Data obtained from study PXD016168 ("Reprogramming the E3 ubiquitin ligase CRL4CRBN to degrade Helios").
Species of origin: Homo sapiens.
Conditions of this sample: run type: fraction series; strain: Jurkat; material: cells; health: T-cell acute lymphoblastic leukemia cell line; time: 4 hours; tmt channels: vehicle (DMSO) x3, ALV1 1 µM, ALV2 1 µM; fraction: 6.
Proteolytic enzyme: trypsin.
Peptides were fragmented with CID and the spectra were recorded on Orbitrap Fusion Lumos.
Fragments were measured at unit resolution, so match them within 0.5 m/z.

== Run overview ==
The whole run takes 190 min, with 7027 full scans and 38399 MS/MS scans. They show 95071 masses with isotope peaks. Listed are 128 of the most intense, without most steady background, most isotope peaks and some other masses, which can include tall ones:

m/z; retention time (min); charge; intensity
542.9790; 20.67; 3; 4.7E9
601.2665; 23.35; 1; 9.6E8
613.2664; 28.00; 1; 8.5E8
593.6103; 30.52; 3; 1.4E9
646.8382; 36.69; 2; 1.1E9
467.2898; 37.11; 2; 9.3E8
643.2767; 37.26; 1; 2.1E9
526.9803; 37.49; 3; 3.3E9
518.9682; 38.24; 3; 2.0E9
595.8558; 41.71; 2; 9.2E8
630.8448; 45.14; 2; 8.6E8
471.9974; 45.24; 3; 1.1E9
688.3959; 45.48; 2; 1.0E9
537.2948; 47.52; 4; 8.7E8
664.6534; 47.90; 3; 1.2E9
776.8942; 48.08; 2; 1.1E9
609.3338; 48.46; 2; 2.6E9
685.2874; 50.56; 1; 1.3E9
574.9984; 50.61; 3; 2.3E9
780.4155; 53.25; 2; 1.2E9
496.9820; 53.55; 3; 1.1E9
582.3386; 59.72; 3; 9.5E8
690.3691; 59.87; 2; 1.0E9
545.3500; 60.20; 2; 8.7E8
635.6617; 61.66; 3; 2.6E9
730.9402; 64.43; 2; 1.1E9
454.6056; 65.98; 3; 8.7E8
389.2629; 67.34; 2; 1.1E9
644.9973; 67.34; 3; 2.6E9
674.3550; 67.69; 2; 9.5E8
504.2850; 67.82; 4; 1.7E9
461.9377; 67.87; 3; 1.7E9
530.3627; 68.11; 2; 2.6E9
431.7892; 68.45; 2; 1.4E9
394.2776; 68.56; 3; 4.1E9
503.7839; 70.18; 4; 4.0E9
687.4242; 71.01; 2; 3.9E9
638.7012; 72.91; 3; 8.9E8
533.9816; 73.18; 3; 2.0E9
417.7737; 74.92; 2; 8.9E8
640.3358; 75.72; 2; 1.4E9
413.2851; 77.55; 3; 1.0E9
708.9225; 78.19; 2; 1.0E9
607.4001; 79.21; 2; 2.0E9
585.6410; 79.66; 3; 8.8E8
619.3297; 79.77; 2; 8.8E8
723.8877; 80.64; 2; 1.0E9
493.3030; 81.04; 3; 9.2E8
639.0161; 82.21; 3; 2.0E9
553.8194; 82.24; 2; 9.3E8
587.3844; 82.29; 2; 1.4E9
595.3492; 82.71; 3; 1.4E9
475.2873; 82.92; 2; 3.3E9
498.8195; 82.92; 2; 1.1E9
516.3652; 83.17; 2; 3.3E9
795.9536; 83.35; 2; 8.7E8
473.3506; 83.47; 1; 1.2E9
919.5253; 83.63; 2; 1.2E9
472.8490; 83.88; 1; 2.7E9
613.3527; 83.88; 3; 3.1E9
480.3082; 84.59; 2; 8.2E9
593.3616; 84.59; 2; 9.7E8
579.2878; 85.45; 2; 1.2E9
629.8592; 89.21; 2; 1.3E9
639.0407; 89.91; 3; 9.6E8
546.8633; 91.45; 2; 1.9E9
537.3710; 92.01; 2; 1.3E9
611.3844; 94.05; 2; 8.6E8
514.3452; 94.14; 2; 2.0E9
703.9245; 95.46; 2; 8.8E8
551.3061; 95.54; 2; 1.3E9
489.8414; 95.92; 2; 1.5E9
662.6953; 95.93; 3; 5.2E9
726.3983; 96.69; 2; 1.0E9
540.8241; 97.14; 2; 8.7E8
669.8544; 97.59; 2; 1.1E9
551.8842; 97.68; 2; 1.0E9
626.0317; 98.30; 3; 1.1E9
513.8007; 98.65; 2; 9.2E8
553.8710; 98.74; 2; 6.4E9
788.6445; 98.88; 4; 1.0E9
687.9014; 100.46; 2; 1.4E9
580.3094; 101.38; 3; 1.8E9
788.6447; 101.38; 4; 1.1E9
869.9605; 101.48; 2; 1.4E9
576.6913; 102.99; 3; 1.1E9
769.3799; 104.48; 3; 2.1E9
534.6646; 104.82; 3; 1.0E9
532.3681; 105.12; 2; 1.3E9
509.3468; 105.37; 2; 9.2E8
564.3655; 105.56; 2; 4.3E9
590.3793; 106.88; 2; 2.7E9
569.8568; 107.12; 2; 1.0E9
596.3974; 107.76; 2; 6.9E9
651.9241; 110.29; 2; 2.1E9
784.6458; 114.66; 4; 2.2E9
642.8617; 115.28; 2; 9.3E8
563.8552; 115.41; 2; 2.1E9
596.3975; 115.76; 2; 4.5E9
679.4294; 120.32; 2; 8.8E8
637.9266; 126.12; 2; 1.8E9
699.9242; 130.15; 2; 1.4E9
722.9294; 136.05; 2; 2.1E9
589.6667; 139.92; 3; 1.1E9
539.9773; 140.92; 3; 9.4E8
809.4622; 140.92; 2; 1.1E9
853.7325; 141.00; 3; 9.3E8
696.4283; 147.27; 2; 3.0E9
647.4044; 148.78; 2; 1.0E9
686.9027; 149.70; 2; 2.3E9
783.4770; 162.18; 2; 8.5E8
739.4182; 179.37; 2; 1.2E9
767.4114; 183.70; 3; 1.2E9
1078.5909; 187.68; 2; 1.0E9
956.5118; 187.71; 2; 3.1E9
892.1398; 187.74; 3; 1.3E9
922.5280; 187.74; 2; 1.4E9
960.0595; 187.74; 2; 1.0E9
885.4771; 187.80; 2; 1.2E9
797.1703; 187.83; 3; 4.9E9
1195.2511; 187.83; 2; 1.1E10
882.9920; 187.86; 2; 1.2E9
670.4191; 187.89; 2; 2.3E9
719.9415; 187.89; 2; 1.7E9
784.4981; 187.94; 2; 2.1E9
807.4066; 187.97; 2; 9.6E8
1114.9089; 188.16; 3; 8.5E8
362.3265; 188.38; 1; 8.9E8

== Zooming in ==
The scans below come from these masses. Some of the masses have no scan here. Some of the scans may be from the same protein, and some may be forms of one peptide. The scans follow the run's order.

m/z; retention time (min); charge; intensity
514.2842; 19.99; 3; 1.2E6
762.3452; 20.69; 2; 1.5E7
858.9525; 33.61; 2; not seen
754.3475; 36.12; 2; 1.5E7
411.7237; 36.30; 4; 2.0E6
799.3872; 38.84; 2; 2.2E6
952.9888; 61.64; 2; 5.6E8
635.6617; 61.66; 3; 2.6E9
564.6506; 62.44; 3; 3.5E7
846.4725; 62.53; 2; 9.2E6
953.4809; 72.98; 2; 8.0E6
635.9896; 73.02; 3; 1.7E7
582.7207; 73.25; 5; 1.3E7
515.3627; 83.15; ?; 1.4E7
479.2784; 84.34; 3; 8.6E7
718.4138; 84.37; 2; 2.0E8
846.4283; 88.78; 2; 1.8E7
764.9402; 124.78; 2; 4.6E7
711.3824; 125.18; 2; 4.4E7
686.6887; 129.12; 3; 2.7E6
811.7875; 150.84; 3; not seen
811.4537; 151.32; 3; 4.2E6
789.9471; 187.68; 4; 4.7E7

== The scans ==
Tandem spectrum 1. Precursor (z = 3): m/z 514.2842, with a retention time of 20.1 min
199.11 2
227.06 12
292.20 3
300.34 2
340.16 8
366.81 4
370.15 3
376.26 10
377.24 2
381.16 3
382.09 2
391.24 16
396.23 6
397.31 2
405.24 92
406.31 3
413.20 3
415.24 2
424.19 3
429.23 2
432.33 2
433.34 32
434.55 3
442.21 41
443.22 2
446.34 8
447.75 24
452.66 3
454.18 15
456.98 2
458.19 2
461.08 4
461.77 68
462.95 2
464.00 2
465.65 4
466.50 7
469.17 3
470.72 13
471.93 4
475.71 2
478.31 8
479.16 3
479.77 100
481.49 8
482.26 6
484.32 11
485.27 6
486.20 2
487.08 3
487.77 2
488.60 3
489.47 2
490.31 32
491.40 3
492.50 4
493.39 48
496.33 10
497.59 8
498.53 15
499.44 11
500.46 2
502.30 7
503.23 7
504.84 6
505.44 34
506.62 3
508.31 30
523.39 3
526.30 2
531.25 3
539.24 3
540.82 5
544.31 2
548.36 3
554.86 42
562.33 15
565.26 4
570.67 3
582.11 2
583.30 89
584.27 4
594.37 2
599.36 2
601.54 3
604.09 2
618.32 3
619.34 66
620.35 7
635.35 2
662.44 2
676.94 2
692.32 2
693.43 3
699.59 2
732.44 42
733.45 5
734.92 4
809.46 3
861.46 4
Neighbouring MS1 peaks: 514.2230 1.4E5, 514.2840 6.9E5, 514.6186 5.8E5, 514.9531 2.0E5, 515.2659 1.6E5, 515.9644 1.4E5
What it could be:
  [+229.1629]-TDHPEIGEGK[+229.1629]	0.99
Source protein: MICOS complex subunit MIC60 (IMMT, Q16891)
Assigned peaks: 479.77 y7 2+, 405.24 b5 2+, 583.30 b3 or b9 2+, 461.77 b6 2+, 619.34 y4, 554.86 b8 2+, 732.44 y5, 490.31 b7 2+, 433.34 y2, 508.31 precursor-H2O 3+, 562.33 y3, 470.72 y7-H2O 2+, 376.26 y1, 446.34 b2, 620.35 y4 M+1, 733.45 y5 M+1, 565.26 b3-H2O, 861.46 y6, 809.46 b5, 377.24 y1 M+1

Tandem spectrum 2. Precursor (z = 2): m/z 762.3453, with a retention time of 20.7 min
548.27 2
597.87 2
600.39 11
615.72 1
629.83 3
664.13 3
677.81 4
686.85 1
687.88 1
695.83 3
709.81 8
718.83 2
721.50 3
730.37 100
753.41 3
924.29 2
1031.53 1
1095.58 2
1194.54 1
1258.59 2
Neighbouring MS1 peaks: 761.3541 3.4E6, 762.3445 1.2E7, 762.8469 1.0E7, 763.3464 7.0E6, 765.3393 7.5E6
What it could be:
  [+229.1629]-RVDGM[+15.9949]QYYC[+57.0215]S	0.90
Source protein: Putative E3 ubiquitin-protein ligase UBR7 (UBR7, Q8N806)
Assigned peaks: 600.39 b3, 709.81 b9 2+, 753.41 precursor-H2O 2+, 629.83 b8 2+, 1258.59 b8, 1095.58 b7

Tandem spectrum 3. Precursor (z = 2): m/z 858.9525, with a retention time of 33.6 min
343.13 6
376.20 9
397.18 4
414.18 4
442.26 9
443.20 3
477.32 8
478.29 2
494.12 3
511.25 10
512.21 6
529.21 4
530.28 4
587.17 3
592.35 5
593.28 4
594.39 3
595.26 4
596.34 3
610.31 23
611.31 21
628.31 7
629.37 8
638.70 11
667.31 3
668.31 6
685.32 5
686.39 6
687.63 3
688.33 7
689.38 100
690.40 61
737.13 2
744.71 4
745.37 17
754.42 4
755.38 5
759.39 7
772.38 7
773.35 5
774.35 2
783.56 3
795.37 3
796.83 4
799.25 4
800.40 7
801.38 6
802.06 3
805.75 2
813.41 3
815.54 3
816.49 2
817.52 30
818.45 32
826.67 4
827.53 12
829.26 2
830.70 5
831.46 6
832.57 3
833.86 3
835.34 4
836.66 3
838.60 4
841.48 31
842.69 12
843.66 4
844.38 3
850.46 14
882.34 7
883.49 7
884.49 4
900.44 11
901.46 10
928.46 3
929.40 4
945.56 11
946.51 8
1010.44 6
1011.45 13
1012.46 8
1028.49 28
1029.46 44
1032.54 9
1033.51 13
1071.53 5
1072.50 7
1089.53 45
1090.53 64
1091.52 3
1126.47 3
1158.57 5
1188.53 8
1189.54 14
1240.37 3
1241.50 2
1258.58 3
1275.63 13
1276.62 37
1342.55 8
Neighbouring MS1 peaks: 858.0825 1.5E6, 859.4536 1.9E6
What it could be:
  DINVSVGSQQPDTK[+229.1629]	0.99
Source protein: Lipopolysaccharide-responsive and beige-like anchor protein (LRBA, P50851)
Assigned peaks: 689.38 y4, 1089.53 y8, 817.52 y5, 1028.49 b10, 610.31 b6-H2O, 745.37 y12 2+, 1275.63 y10, 1011.45 b10-NH3, 945.56 y6, 900.44 b9, 511.25 b5-H2O, 376.20 y1, 442.26 b4, 1032.54 y7, 946.51 y6 M+1, 1188.53 y9, 1012.46 b10-NH3 M+1, 477.32 y2, 800.40 y5-NH3, 628.31 b6, 772.38 b8, 883.49 b9-NH3, 1072.50 y8-NH3, 882.34 b9-H2O, 343.13 b3, 1010.44 b10-H2O, 668.31 b7-NH3, 685.32 b7, 1071.53 y8-H2O, 755.38 b8-NH3, 592.35 y3, 529.21 b5, 414.18 a4, 884.49 b9-NH3 M+1, 754.42 b8-H2O, 928.46 y6-NH3, 443.20 b4 M+1, 667.31 b7-H2O, 478.29 y2 M+1

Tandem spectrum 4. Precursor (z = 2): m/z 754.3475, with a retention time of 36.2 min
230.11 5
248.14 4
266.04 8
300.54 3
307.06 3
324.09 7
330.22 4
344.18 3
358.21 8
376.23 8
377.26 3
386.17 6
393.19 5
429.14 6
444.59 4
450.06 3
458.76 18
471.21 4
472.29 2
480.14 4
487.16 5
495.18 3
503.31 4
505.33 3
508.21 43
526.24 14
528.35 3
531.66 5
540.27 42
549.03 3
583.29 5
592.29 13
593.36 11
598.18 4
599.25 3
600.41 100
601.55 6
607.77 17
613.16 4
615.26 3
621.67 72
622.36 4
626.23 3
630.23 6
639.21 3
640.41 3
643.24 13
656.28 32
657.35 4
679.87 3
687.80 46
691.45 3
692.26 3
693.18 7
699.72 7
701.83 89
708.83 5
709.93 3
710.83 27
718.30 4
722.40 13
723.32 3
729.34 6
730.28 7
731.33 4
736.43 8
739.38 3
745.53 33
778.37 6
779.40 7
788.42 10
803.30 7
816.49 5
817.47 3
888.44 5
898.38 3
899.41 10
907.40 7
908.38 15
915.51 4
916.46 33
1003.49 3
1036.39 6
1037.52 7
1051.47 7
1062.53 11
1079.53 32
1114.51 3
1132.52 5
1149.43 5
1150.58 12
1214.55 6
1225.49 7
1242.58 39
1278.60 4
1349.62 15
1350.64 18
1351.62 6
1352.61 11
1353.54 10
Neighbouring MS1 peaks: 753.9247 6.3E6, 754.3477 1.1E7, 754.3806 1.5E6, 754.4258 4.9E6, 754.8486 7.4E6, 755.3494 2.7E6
Compared with scan 2, this peptide measures about 16.00 Da lighter. The peaks in common include scan 2's b3. Shifted by that mass, divided by the ion's charge: scan 2's b7 to 1079.53, b8 to 1242.58, b9 2+ to 701.83.
What it could be:
  [+229.1629]-RVDGMQYYC[+57.0215]S	0.99
Source protein: Putative E3 ubiquitin-protein ligase UBR7 (UBR7, Q8N806)
Assigned peaks: 600.41 b3, 701.83 b9 2+, 540.27 b7 2+, 1242.58 b8, 916.46 b6, 745.53 precursor-H2O 2+, 1079.53 b7, 458.76 b6 2+, 908.38 y7, 592.29 y4, 1062.53 b7-NH3, 788.42 b5, 899.41 b6-NH3, 358.21 a1, 266.04 y2, 1225.49 b8-NH3, 429.14 y3, 601.55 b3 M+1, 583.29 b3-NH3, 248.14 y2-H2O, 640.41 b4-NH3, 898.38 b6-H2O

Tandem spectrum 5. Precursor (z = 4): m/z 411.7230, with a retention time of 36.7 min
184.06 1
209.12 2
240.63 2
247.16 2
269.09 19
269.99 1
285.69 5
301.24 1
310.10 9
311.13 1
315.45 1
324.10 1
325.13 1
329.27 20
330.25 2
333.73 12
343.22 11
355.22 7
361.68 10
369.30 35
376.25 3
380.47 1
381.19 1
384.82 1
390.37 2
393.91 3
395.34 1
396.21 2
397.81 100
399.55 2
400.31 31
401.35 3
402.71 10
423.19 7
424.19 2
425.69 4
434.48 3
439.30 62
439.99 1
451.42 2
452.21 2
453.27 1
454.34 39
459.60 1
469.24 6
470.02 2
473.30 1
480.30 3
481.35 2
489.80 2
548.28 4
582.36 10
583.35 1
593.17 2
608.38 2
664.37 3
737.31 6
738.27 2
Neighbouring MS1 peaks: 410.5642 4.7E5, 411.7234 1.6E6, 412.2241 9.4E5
What it could be:
  [+229.1629]-LQHEALNEAFSR	0.75
Source protein: Pappalysin-2 (PAPPA2, Q9BXP8), if the peptide is right
Assigned peaks: 454.34 y8 2+, 369.30 b4 2+, 343.22 b1, 737.31 b4, 480.30 y4, 240.63 y4 2+, 738.27 b4 M+1

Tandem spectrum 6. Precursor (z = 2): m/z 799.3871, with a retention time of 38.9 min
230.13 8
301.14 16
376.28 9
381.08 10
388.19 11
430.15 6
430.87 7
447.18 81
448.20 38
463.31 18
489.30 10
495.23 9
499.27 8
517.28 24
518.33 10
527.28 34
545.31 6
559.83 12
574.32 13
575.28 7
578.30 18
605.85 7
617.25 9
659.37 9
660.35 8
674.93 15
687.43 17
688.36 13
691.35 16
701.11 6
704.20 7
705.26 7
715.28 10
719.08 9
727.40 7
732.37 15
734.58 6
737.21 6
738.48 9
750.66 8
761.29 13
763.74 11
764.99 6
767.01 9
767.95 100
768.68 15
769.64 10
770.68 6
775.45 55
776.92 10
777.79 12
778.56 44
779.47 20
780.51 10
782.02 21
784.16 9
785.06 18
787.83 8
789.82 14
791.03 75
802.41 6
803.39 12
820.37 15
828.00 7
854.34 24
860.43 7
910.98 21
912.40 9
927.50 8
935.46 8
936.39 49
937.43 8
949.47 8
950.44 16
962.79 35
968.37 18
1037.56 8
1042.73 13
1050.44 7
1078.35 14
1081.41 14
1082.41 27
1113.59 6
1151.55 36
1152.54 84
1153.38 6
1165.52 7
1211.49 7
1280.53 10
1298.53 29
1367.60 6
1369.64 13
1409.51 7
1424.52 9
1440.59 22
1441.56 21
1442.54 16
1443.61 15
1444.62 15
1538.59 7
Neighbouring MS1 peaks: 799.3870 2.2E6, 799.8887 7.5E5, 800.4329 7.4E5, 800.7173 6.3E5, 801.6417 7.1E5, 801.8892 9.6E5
What it could be:
  [+229.1629]-ASEGLDFSDTNGR	0.99
Source protein: Regulator of telomere elongation helicase 1 (RTEL1, Q9NZ71)
Assigned peaks: 447.18 y4, 1151.55 b9, 517.28 b3, 687.43 b5, 301.14 b1, 1081.41 y10, 574.32 b4, 388.19 b2, 518.33 b3 M+1, 489.30 a3, 1280.53 y12-NH3, 659.37 a5, 499.27 b3-H2O, 949.47 b7, 605.85 y11 2+, 802.41 b6, 545.31 y5-NH3, 430.15 y4-NH3

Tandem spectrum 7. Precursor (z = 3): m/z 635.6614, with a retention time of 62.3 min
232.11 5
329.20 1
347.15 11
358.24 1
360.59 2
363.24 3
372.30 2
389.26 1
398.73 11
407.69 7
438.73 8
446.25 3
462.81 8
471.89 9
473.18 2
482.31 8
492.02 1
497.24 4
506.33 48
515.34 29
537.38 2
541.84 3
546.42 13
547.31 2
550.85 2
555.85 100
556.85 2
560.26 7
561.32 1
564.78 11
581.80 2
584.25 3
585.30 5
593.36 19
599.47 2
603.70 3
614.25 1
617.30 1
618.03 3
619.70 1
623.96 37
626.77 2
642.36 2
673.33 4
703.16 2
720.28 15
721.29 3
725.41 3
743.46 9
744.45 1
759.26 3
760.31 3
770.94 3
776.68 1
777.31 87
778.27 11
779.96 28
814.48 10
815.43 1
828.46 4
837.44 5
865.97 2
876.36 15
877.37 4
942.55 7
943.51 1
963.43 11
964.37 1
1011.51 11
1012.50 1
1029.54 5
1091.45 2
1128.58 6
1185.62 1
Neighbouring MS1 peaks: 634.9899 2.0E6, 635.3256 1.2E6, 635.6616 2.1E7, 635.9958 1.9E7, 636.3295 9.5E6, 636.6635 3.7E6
What it could be:
  [+229.1629]-EILGTAQSVGC[+57.0215]NVDGR	0.99
Source protein: Large ribosomal subunit protein uL11 (RPL12, P30050)
Assigned peaks: 555.85 b9-H2O 2+, 777.31 y7, 506.33 b8-H2O 2+, 515.34 b8 2+, 779.96 b13 2+, 593.36 b10 2+, 876.36 y8, 720.28 y6, 546.42 y10 2+, 347.15 y3, 778.27 y7 M+1, 1011.51 b8-H2O, 564.78 b9 2+, 963.43 y9, 814.48 b6, 743.46 b5, 471.89 b7 2+, 482.31 y9 2+, 438.73 y8 2+, 942.55 b7, 560.26 y5, 1128.58 b9, 232.11 y2, 1029.54 b8, 585.30 b3, 837.44 b14 2+, 877.37 y8 M+1, 828.46 b14-H2O 2+, 673.33 b11 2+, 446.25 y4, 759.26 y7-H2O, 725.41 b5-H2O, 721.29 y6 M+1, 770.94 b13-H2O 2+, 642.36 b4, 1091.45 y10, 537.38 y10-H2O 2+, 865.97 b15 2+, 1185.62 b10, 815.43 b6 M+1, 561.32 y5 M+1, 943.51 b7 M+1, 744.45 b5 M+1, 964.37 y9 M+1

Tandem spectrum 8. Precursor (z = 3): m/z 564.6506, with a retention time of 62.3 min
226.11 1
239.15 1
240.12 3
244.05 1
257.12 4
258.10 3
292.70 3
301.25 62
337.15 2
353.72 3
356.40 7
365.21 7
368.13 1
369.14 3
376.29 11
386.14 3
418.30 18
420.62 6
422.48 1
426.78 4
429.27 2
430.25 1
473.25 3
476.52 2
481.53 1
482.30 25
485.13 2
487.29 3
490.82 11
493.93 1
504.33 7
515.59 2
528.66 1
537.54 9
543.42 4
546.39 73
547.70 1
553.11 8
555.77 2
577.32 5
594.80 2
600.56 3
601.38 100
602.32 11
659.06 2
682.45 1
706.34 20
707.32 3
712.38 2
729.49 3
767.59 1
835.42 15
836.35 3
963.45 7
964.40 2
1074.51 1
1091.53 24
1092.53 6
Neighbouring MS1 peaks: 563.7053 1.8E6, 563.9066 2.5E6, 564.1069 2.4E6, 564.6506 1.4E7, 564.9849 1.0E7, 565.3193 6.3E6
What it could be:
  [+229.1629]-LSFEEQQPQK[+229.1629]	0.99
Source protein: E3 ubiquitin-protein ligase TRIM56 (TRIM56, Q9BRZ2)
Assigned peaks: 601.38 y3, 546.39 b7 2+, 301.25 y3 2+, 482.30 b6 2+, 1091.53 b7, 706.34 b4, 418.30 b5 2+, 835.42 b5, 602.32 y3 M+1, 376.29 y1, 537.54 b7-H2O 2+, 963.45 b6, 504.33 y2, 365.21 y4 2+, 1092.53 b7 M+1, 577.32 b3, 836.35 b5 M+1, 729.49 y4, 707.32 b4 M+1, 487.29 y2-NH3, 473.25 b6-H2O 2+, 429.27 y5 2+, 659.06 b9 2+, 964.40 b6 M+1

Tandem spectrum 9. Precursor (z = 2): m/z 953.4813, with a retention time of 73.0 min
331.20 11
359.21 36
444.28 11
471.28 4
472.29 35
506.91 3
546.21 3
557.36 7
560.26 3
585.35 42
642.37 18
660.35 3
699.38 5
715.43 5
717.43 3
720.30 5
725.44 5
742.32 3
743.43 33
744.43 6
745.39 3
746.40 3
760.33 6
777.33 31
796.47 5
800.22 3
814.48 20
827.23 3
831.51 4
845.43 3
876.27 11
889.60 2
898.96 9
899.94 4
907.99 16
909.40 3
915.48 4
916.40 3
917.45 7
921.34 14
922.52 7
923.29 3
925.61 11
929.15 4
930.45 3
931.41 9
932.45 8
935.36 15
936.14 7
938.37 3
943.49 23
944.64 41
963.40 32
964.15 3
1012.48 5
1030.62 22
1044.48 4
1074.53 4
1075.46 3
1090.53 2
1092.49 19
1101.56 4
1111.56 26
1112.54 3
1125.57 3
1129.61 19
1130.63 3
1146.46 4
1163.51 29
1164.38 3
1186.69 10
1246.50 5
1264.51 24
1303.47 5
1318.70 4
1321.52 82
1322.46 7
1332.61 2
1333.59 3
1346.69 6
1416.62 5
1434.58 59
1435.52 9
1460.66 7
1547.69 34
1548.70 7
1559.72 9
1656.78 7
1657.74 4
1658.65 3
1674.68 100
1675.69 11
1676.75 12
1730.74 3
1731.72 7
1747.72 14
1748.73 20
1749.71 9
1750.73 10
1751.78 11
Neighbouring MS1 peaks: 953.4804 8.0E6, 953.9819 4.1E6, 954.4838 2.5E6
Relative to scan 7, this peptide measures about 0.99 Da heavier. Recurring here: that scan's b4, b5, b6, y5, y6, y7, y8 and y9.
What it could be:
  [+229.1629]-EILGTAQ[+0.9840]SVGC[+57.0215]NVDGR	0.99
Source protein: Large ribosomal subunit protein uL11 (RPL12, P30050)
Assigned peaks: 1674.68 b14, 1321.52 y13, 1434.58 y14, 585.35 b3, 944.64 precursor-H2O 2+, 359.21 b1, 472.29 b2, 1547.69 y15, 743.43 b5, 963.40 y9, 777.33 y7, 1163.51 y11, 1111.56 b9-H2O, 1264.51 y12, 943.49 b7, 1030.62 b8, 814.48 b6, 1092.49 y10, 1129.61 b9, 642.37 b4, 876.27 y8, 331.20 a1, 925.61 b7-H2O, 1675.69 b14 M+1, 444.28 a2, 1186.69 b10, 1559.72 b13, 1435.52 y14 M+1, 1548.70 y15 M+1, 1322.46 y13 M+1, 1460.66 b12, 1731.72 b15, 557.36 a3, 1656.78 b14-H2O, 1346.69 b11, 744.43 b5 M+1, 760.33 y7-NH3, 1303.47 y13-H2O, 1012.48 b8-H2O, 720.30 y6, 796.47 b6-H2O, 715.43 a5, 1246.50 y12-H2O, 725.44 b5-H2O, 1416.62 y14-H2O, 915.48 a7, 1074.53 y10-H2O, 1146.46 y11-NH3, 1318.70 a11, 560.26 y5, 1130.63 b9 M+1, 1164.38 y11 M+1

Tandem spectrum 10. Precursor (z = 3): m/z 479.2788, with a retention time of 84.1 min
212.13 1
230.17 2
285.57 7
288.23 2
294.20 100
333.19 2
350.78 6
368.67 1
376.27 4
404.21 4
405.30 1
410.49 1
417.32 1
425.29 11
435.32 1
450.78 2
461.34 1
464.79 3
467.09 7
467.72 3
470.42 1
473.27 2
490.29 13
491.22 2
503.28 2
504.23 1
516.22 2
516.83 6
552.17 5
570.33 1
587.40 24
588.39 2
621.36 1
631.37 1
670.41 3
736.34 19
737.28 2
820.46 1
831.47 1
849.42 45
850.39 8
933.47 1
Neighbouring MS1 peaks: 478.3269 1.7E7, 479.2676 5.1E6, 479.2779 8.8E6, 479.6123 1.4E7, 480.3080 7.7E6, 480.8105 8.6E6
What it could be:
  [+229.1629]-YDIDLPNK[+229.1629]	0.99
Source protein: Copper transport protein ATOX1 (ATOX1, O00244)
Assigned peaks: 294.20 y3 2+, 849.42 b5, 587.40 y3, 736.34 b4, 490.29 y2, 425.29 b5 2+, 850.39 b5 M+1, 350.78 y4 2+, 376.27 y1, 588.39 y3 M+1, 737.28 b4 M+1, 491.22 y2 M+1

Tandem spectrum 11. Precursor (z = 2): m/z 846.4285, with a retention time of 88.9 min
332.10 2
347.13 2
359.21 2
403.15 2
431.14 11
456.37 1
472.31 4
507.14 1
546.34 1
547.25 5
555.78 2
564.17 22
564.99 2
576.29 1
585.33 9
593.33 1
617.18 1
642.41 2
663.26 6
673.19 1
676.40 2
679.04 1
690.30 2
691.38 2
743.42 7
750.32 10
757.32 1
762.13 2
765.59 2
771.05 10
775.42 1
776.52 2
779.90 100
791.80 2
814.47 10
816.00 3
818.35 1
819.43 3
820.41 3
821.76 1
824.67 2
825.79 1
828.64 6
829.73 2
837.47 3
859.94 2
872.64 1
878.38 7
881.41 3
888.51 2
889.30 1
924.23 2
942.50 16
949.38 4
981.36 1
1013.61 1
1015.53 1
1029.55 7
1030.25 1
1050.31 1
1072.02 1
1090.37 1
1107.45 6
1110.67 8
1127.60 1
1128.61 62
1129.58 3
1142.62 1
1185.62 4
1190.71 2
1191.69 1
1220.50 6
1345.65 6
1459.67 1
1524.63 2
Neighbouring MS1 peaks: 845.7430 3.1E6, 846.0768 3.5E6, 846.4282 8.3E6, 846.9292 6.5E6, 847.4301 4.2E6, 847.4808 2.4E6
Relative to scan 7, this peptide measures about 213.12 Da lighter. Recurring here: scan 7's b3, b5, b6, b7, b8, b9 and b10. Moved by the same mass: scan 7's y7 to 564.17 (y5 here), y8 to 663.26 (y6 here), y9 to 750.32 (y7 here), y10 to 878.38 (y8 here).
What it could be:
  [+229.1629]-EILGTAQSVGC[+57.0215]NVD	0.99
Source protein: Large ribosomal subunit protein uL11 (RPL12, P30050)
Assigned peaks: 1128.61 b9, 564.17 y5, 942.50 b7, 750.32 y7, 814.47 b6, 585.33 b3, 1110.67 b9-H2O, 1029.55 b8, 878.38 y8, 743.42 b5, 1107.45 y11, 663.26 y6, 1345.65 b11, 1220.50 y12, 547.25 y5-NH3, 472.31 b2, 949.38 y9, 1185.62 b10, 1129.58 b9 M+1, 837.47 precursor-H2O 2+, 359.21 b1, 564.99 y5 M+1

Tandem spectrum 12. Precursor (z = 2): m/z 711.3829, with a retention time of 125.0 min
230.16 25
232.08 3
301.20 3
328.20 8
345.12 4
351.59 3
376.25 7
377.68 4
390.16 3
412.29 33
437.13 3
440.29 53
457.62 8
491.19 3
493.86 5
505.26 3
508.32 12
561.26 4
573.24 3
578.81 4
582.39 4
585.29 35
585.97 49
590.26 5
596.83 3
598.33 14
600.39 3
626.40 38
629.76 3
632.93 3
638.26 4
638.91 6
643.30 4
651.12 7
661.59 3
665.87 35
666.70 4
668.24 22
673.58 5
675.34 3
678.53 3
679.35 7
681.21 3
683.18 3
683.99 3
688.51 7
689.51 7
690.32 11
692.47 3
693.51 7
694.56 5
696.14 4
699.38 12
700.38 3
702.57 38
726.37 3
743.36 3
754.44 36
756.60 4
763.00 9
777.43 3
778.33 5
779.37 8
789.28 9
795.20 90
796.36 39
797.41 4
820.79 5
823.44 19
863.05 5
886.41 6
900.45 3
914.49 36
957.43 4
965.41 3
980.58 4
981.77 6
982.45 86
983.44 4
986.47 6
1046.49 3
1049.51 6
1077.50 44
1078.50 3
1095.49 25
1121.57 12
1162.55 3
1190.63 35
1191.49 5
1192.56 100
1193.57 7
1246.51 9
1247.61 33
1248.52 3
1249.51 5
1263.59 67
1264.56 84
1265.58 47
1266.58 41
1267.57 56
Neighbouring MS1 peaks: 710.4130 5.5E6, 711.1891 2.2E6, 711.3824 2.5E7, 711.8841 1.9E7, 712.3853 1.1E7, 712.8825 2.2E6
What it could be:
  [+229.1629]-PLWQC[+57.0215]YLGR	0.99
Source protein: Sister chromatid cohesion protein PDS5 homolog B (PDS5B, Q9NTI5)
Assigned peaks: 982.45 y7, 440.29 b2, 1077.50 b6, 796.36 y6, 702.57 precursor-H2O 2+, 626.40 b3, 914.49 b5, 754.44 b4, 1190.63 b7, 1247.61 b8, 412.29 a2, 1095.49 y8, 668.24 y5, 598.33 a3, 508.32 y4, 779.37 y6-NH3, 328.20 y3-NH3, 1049.51 a6, 778.33 y6-H2O, 1191.49 b7 M+1, 983.44 y7 M+1, 797.41 y6 M+1, 345.12 y3, 1248.52 b8 M+1, 965.41 y7-NH3, 232.08 y2

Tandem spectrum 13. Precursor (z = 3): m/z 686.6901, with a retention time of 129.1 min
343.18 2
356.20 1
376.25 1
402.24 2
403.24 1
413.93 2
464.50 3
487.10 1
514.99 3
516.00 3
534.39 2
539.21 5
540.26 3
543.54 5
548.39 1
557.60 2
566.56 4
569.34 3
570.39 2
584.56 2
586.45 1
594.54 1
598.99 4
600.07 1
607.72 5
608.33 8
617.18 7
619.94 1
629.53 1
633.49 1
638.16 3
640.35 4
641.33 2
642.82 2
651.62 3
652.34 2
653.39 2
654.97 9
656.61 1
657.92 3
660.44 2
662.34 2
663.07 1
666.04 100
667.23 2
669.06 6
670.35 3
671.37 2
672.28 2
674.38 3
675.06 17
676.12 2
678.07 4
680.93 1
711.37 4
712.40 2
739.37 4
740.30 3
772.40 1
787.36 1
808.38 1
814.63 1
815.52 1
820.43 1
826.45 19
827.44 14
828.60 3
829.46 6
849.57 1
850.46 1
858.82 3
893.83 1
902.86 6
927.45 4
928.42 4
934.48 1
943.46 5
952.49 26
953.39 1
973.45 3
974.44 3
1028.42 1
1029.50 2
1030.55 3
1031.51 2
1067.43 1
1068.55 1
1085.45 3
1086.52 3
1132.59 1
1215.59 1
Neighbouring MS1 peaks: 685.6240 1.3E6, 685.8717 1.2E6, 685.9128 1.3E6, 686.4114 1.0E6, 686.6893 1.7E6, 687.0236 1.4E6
What it could be:
  [+229.1629]-LPEAADFGTTSSLHFVH	0.99
Source protein: G-rich sequence factor 1 (GRSF1, Q12849)
Assigned peaks: 952.49 b16 2+, 826.45 y7 or b6, 539.21 y4, 739.37 y6, 927.45 y8, 711.37 b5, 640.35 b4, 1085.45 y10, 1030.55 b8, 973.45 b7, 569.34 b3, 674.38 y12 2+, 652.34 y5, 402.24 y3, 712.40 b5 M+1, 343.18 b1, 1031.51 b8 M+1

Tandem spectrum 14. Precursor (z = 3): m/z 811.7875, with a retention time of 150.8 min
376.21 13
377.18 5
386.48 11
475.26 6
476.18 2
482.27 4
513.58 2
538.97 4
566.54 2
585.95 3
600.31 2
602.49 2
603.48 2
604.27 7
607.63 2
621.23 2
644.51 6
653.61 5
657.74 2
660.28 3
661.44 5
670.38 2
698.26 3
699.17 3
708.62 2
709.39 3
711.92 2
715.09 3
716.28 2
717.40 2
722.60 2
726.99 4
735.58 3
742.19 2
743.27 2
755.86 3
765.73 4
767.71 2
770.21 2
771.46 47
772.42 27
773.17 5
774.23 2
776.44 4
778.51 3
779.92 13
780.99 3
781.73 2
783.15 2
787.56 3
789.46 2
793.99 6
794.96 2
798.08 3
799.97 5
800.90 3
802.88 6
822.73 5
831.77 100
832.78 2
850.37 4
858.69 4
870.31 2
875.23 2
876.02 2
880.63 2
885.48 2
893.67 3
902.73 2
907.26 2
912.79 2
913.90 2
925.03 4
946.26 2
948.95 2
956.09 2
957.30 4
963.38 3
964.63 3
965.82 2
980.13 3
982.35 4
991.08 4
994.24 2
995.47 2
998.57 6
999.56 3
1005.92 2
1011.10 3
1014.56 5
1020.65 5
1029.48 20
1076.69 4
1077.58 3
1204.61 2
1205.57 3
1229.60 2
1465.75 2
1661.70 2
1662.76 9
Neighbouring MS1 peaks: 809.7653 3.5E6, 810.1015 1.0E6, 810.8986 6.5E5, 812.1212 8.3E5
What it could be:
  [+229.1629]-EAYEQLLQTENLPAQVK[+229.1629] isolated at M+1	0.85
  [+229.1629]-EAYEQLLQTEN[+0.9840]LPAQVK[+229.1629]	0.15
Source protein: Histone demethylase UTY (UTY, O14607)
Assigned peaks under the best match: 831.77 b12 2+, 771.46 y5, 772.42 y5 M+1, 1029.48 b16 2+, 376.21 y1, 386.48 y5 2+, 998.57 y7, 475.26 y2, 377.18 y1 M+1, 1076.69 b7, 850.37 b5, 1077.58 b7 M+1, 735.58 y11 2+, 963.38 b6, 999.56 y7 M+1, 476.18 y2 M+1, 1204.61 b8

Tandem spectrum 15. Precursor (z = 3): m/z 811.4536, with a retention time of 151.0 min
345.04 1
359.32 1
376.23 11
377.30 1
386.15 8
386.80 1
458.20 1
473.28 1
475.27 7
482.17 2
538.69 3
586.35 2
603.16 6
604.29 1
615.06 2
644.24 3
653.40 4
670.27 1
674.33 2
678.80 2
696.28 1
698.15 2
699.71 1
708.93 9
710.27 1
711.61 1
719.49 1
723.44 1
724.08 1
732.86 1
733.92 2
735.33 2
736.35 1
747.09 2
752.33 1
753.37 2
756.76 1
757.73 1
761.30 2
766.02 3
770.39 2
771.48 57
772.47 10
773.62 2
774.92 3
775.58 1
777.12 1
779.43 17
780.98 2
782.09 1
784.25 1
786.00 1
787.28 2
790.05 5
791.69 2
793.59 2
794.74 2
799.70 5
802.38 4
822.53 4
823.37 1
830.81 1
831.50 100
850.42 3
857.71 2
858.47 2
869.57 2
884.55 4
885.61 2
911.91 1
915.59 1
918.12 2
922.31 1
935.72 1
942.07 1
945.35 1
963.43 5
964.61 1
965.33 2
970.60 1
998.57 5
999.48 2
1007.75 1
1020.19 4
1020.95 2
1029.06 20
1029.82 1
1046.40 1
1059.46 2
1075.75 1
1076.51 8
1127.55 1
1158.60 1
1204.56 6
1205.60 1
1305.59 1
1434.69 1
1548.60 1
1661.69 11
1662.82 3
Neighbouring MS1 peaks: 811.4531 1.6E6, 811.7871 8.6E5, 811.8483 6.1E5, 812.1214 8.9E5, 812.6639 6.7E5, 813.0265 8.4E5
What it could be:
  [+229.1629]-EAYEQLLQTENLPAQVK[+229.1629]	0.99
Source protein: Histone demethylase UTY (UTY, O14607)
Assigned peaks: 831.50 b12 2+, 771.48 y5, 1029.06 b16 2+, 376.23 y1, 1661.69 b12, 772.47 y5 M+1, 708.93 b10-H2O 2+, 386.15 y5 2+, 1076.51 b7, 475.27 y2, 1204.56 b8, 998.57 y7, 963.43 b6, 653.40 b9 2+, 1020.19 b16-H2O 2+, 884.55 y6, 850.42 b5, 774.92 b11 2+, 644.24 b9-H2O 2+, 538.69 b7 2+, 1662.82 b12 M+1, 766.02 b11-H2O 2+, 674.33 y4, 482.17 b6 2+, 615.06 y9 2+, 753.37 y5-H2O, 885.61 y6 M+1, 999.48 y7 M+1, 964.61 b6 M+1, 1205.60 b8 M+1, 377.30 y1 M+1

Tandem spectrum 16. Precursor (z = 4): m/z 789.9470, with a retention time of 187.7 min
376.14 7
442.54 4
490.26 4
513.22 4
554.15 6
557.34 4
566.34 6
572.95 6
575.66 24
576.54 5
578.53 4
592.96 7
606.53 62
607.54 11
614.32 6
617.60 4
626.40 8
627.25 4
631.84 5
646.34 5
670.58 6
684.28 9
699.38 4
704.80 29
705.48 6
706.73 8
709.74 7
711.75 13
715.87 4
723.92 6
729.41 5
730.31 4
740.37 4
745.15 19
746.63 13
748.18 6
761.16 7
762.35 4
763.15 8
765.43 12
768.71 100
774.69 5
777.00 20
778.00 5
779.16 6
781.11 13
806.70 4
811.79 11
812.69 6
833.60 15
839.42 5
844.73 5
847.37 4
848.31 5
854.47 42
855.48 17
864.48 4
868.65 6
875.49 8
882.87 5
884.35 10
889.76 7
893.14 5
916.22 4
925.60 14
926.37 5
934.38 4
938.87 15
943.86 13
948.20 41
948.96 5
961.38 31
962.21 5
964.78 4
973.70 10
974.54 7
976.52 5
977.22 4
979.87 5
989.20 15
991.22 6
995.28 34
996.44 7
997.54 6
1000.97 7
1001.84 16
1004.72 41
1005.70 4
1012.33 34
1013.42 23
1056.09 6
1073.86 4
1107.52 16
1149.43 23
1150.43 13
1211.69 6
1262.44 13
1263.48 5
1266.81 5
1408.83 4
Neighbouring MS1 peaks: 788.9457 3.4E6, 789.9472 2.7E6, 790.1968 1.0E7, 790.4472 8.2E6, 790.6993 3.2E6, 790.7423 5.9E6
What it could be:
  [+229.1629]-VLALLDK[+229.1629]PPFLTQLHSC[+57.0215]FQTVDR	0.99
Source protein: Protein kinase C alpha type (PRKCA, P17252)
Assigned peaks: 768.71 y17 3+, 606.53 b7 2+, 854.47 b6, 948.20 b13 2+, 1004.72 b14 2+, 1012.33 y8, 575.66 y9 2+, 1149.43 y9, 1013.42 y8 M+1, 777.00 b10 2+, 855.48 b6 M+1, 1107.52 b16-H2O 2+, 833.60 b11 2+, 746.63 y12 2+, 1150.43 y9 M+1, 1262.44 y10, 765.43 y6, 973.70 y16 2+, 875.49 b12-NH3 2+ or b12-H2O 2+, 626.40 b4, 1211.69 b7, 1263.48 y10 M+1, 513.22 b3, 490.26 y4, 627.25 b4 M+1

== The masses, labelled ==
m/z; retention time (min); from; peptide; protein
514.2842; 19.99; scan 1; [+229.1629]-TDHPEIGEGK[+229.1629]; IMMT
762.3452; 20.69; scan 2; [+229.1629]-RVDGM[+15.9949]QYYC[+57.0215]S; UBR7
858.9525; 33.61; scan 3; DINVSVGSQQPDTK[+229.1629]; LRBA
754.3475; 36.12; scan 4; [+229.1629]-RVDGMQYYC[+57.0215]S; UBR7
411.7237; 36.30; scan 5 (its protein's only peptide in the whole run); [+229.1629]-LQHEALNEAFSR (uncertain); PAPPA2, if the peptide is right (rests on one peptide)
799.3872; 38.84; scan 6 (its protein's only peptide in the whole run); [+229.1629]-ASEGLDFSDTNGR; RTEL1 (rests on one peptide)
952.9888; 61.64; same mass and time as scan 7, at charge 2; [+229.1629]-EILGTAQSVGC[+57.0215]NVDGR; RPL12
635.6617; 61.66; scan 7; [+229.1629]-EILGTAQSVGC[+57.0215]NVDGR; RPL12
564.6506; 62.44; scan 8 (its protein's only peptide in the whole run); [+229.1629]-LSFEEQQPQK[+229.1629]; TRIM56 (rests on one peptide)
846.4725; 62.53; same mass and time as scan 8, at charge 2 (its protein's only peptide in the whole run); [+229.1629]-LSFEEQQPQK[+229.1629]; TRIM56 (rests on one peptide)
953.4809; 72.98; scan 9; [+229.1629]-EILGTAQ[+0.9840]SVGC[+57.0215]NVDGR; RPL12
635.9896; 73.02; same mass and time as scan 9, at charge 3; [+229.1629]-EILGTAQ[+0.9840]SVGC[+57.0215]NVDGR; RPL12
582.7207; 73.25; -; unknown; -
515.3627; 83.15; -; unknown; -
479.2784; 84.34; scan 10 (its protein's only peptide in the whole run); [+229.1629]-YDIDLPNK[+229.1629]; ATOX1 (rests on one peptide)
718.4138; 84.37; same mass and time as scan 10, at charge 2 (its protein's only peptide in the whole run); [+229.1629]-YDIDLPNK[+229.1629]; ATOX1 (rests on one peptide)
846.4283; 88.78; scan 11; [+229.1629]-EILGTAQSVGC[+57.0215]NVD; RPL12
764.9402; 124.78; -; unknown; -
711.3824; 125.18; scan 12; [+229.1629]-PLWQC[+57.0215]YLGR; PDS5B
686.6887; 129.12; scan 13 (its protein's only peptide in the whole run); [+229.1629]-LPEAADFGTTSSLHFVH; GRSF1 (rests on one peptide)
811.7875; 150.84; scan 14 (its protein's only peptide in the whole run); [+229.1629]-EAYEQLLQTENLPAQVK[+229.1629] isolated at M+1; UTY (rests on one peptide)
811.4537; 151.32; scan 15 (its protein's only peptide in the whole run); [+229.1629]-EAYEQLLQTENLPAQVK[+229.1629]; UTY (rests on one peptide)
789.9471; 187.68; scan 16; [+229.1629]-VLALLDK[+229.1629]PPFLTQLHSC[+57.0215]FQTVDR; PRKCA

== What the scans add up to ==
- Scans 7, 9 and 11: 2 peptides of Large ribosomal subunit protein uL11 (RPL12, P30050). These scans cover residues 131-146 of its 165 residues.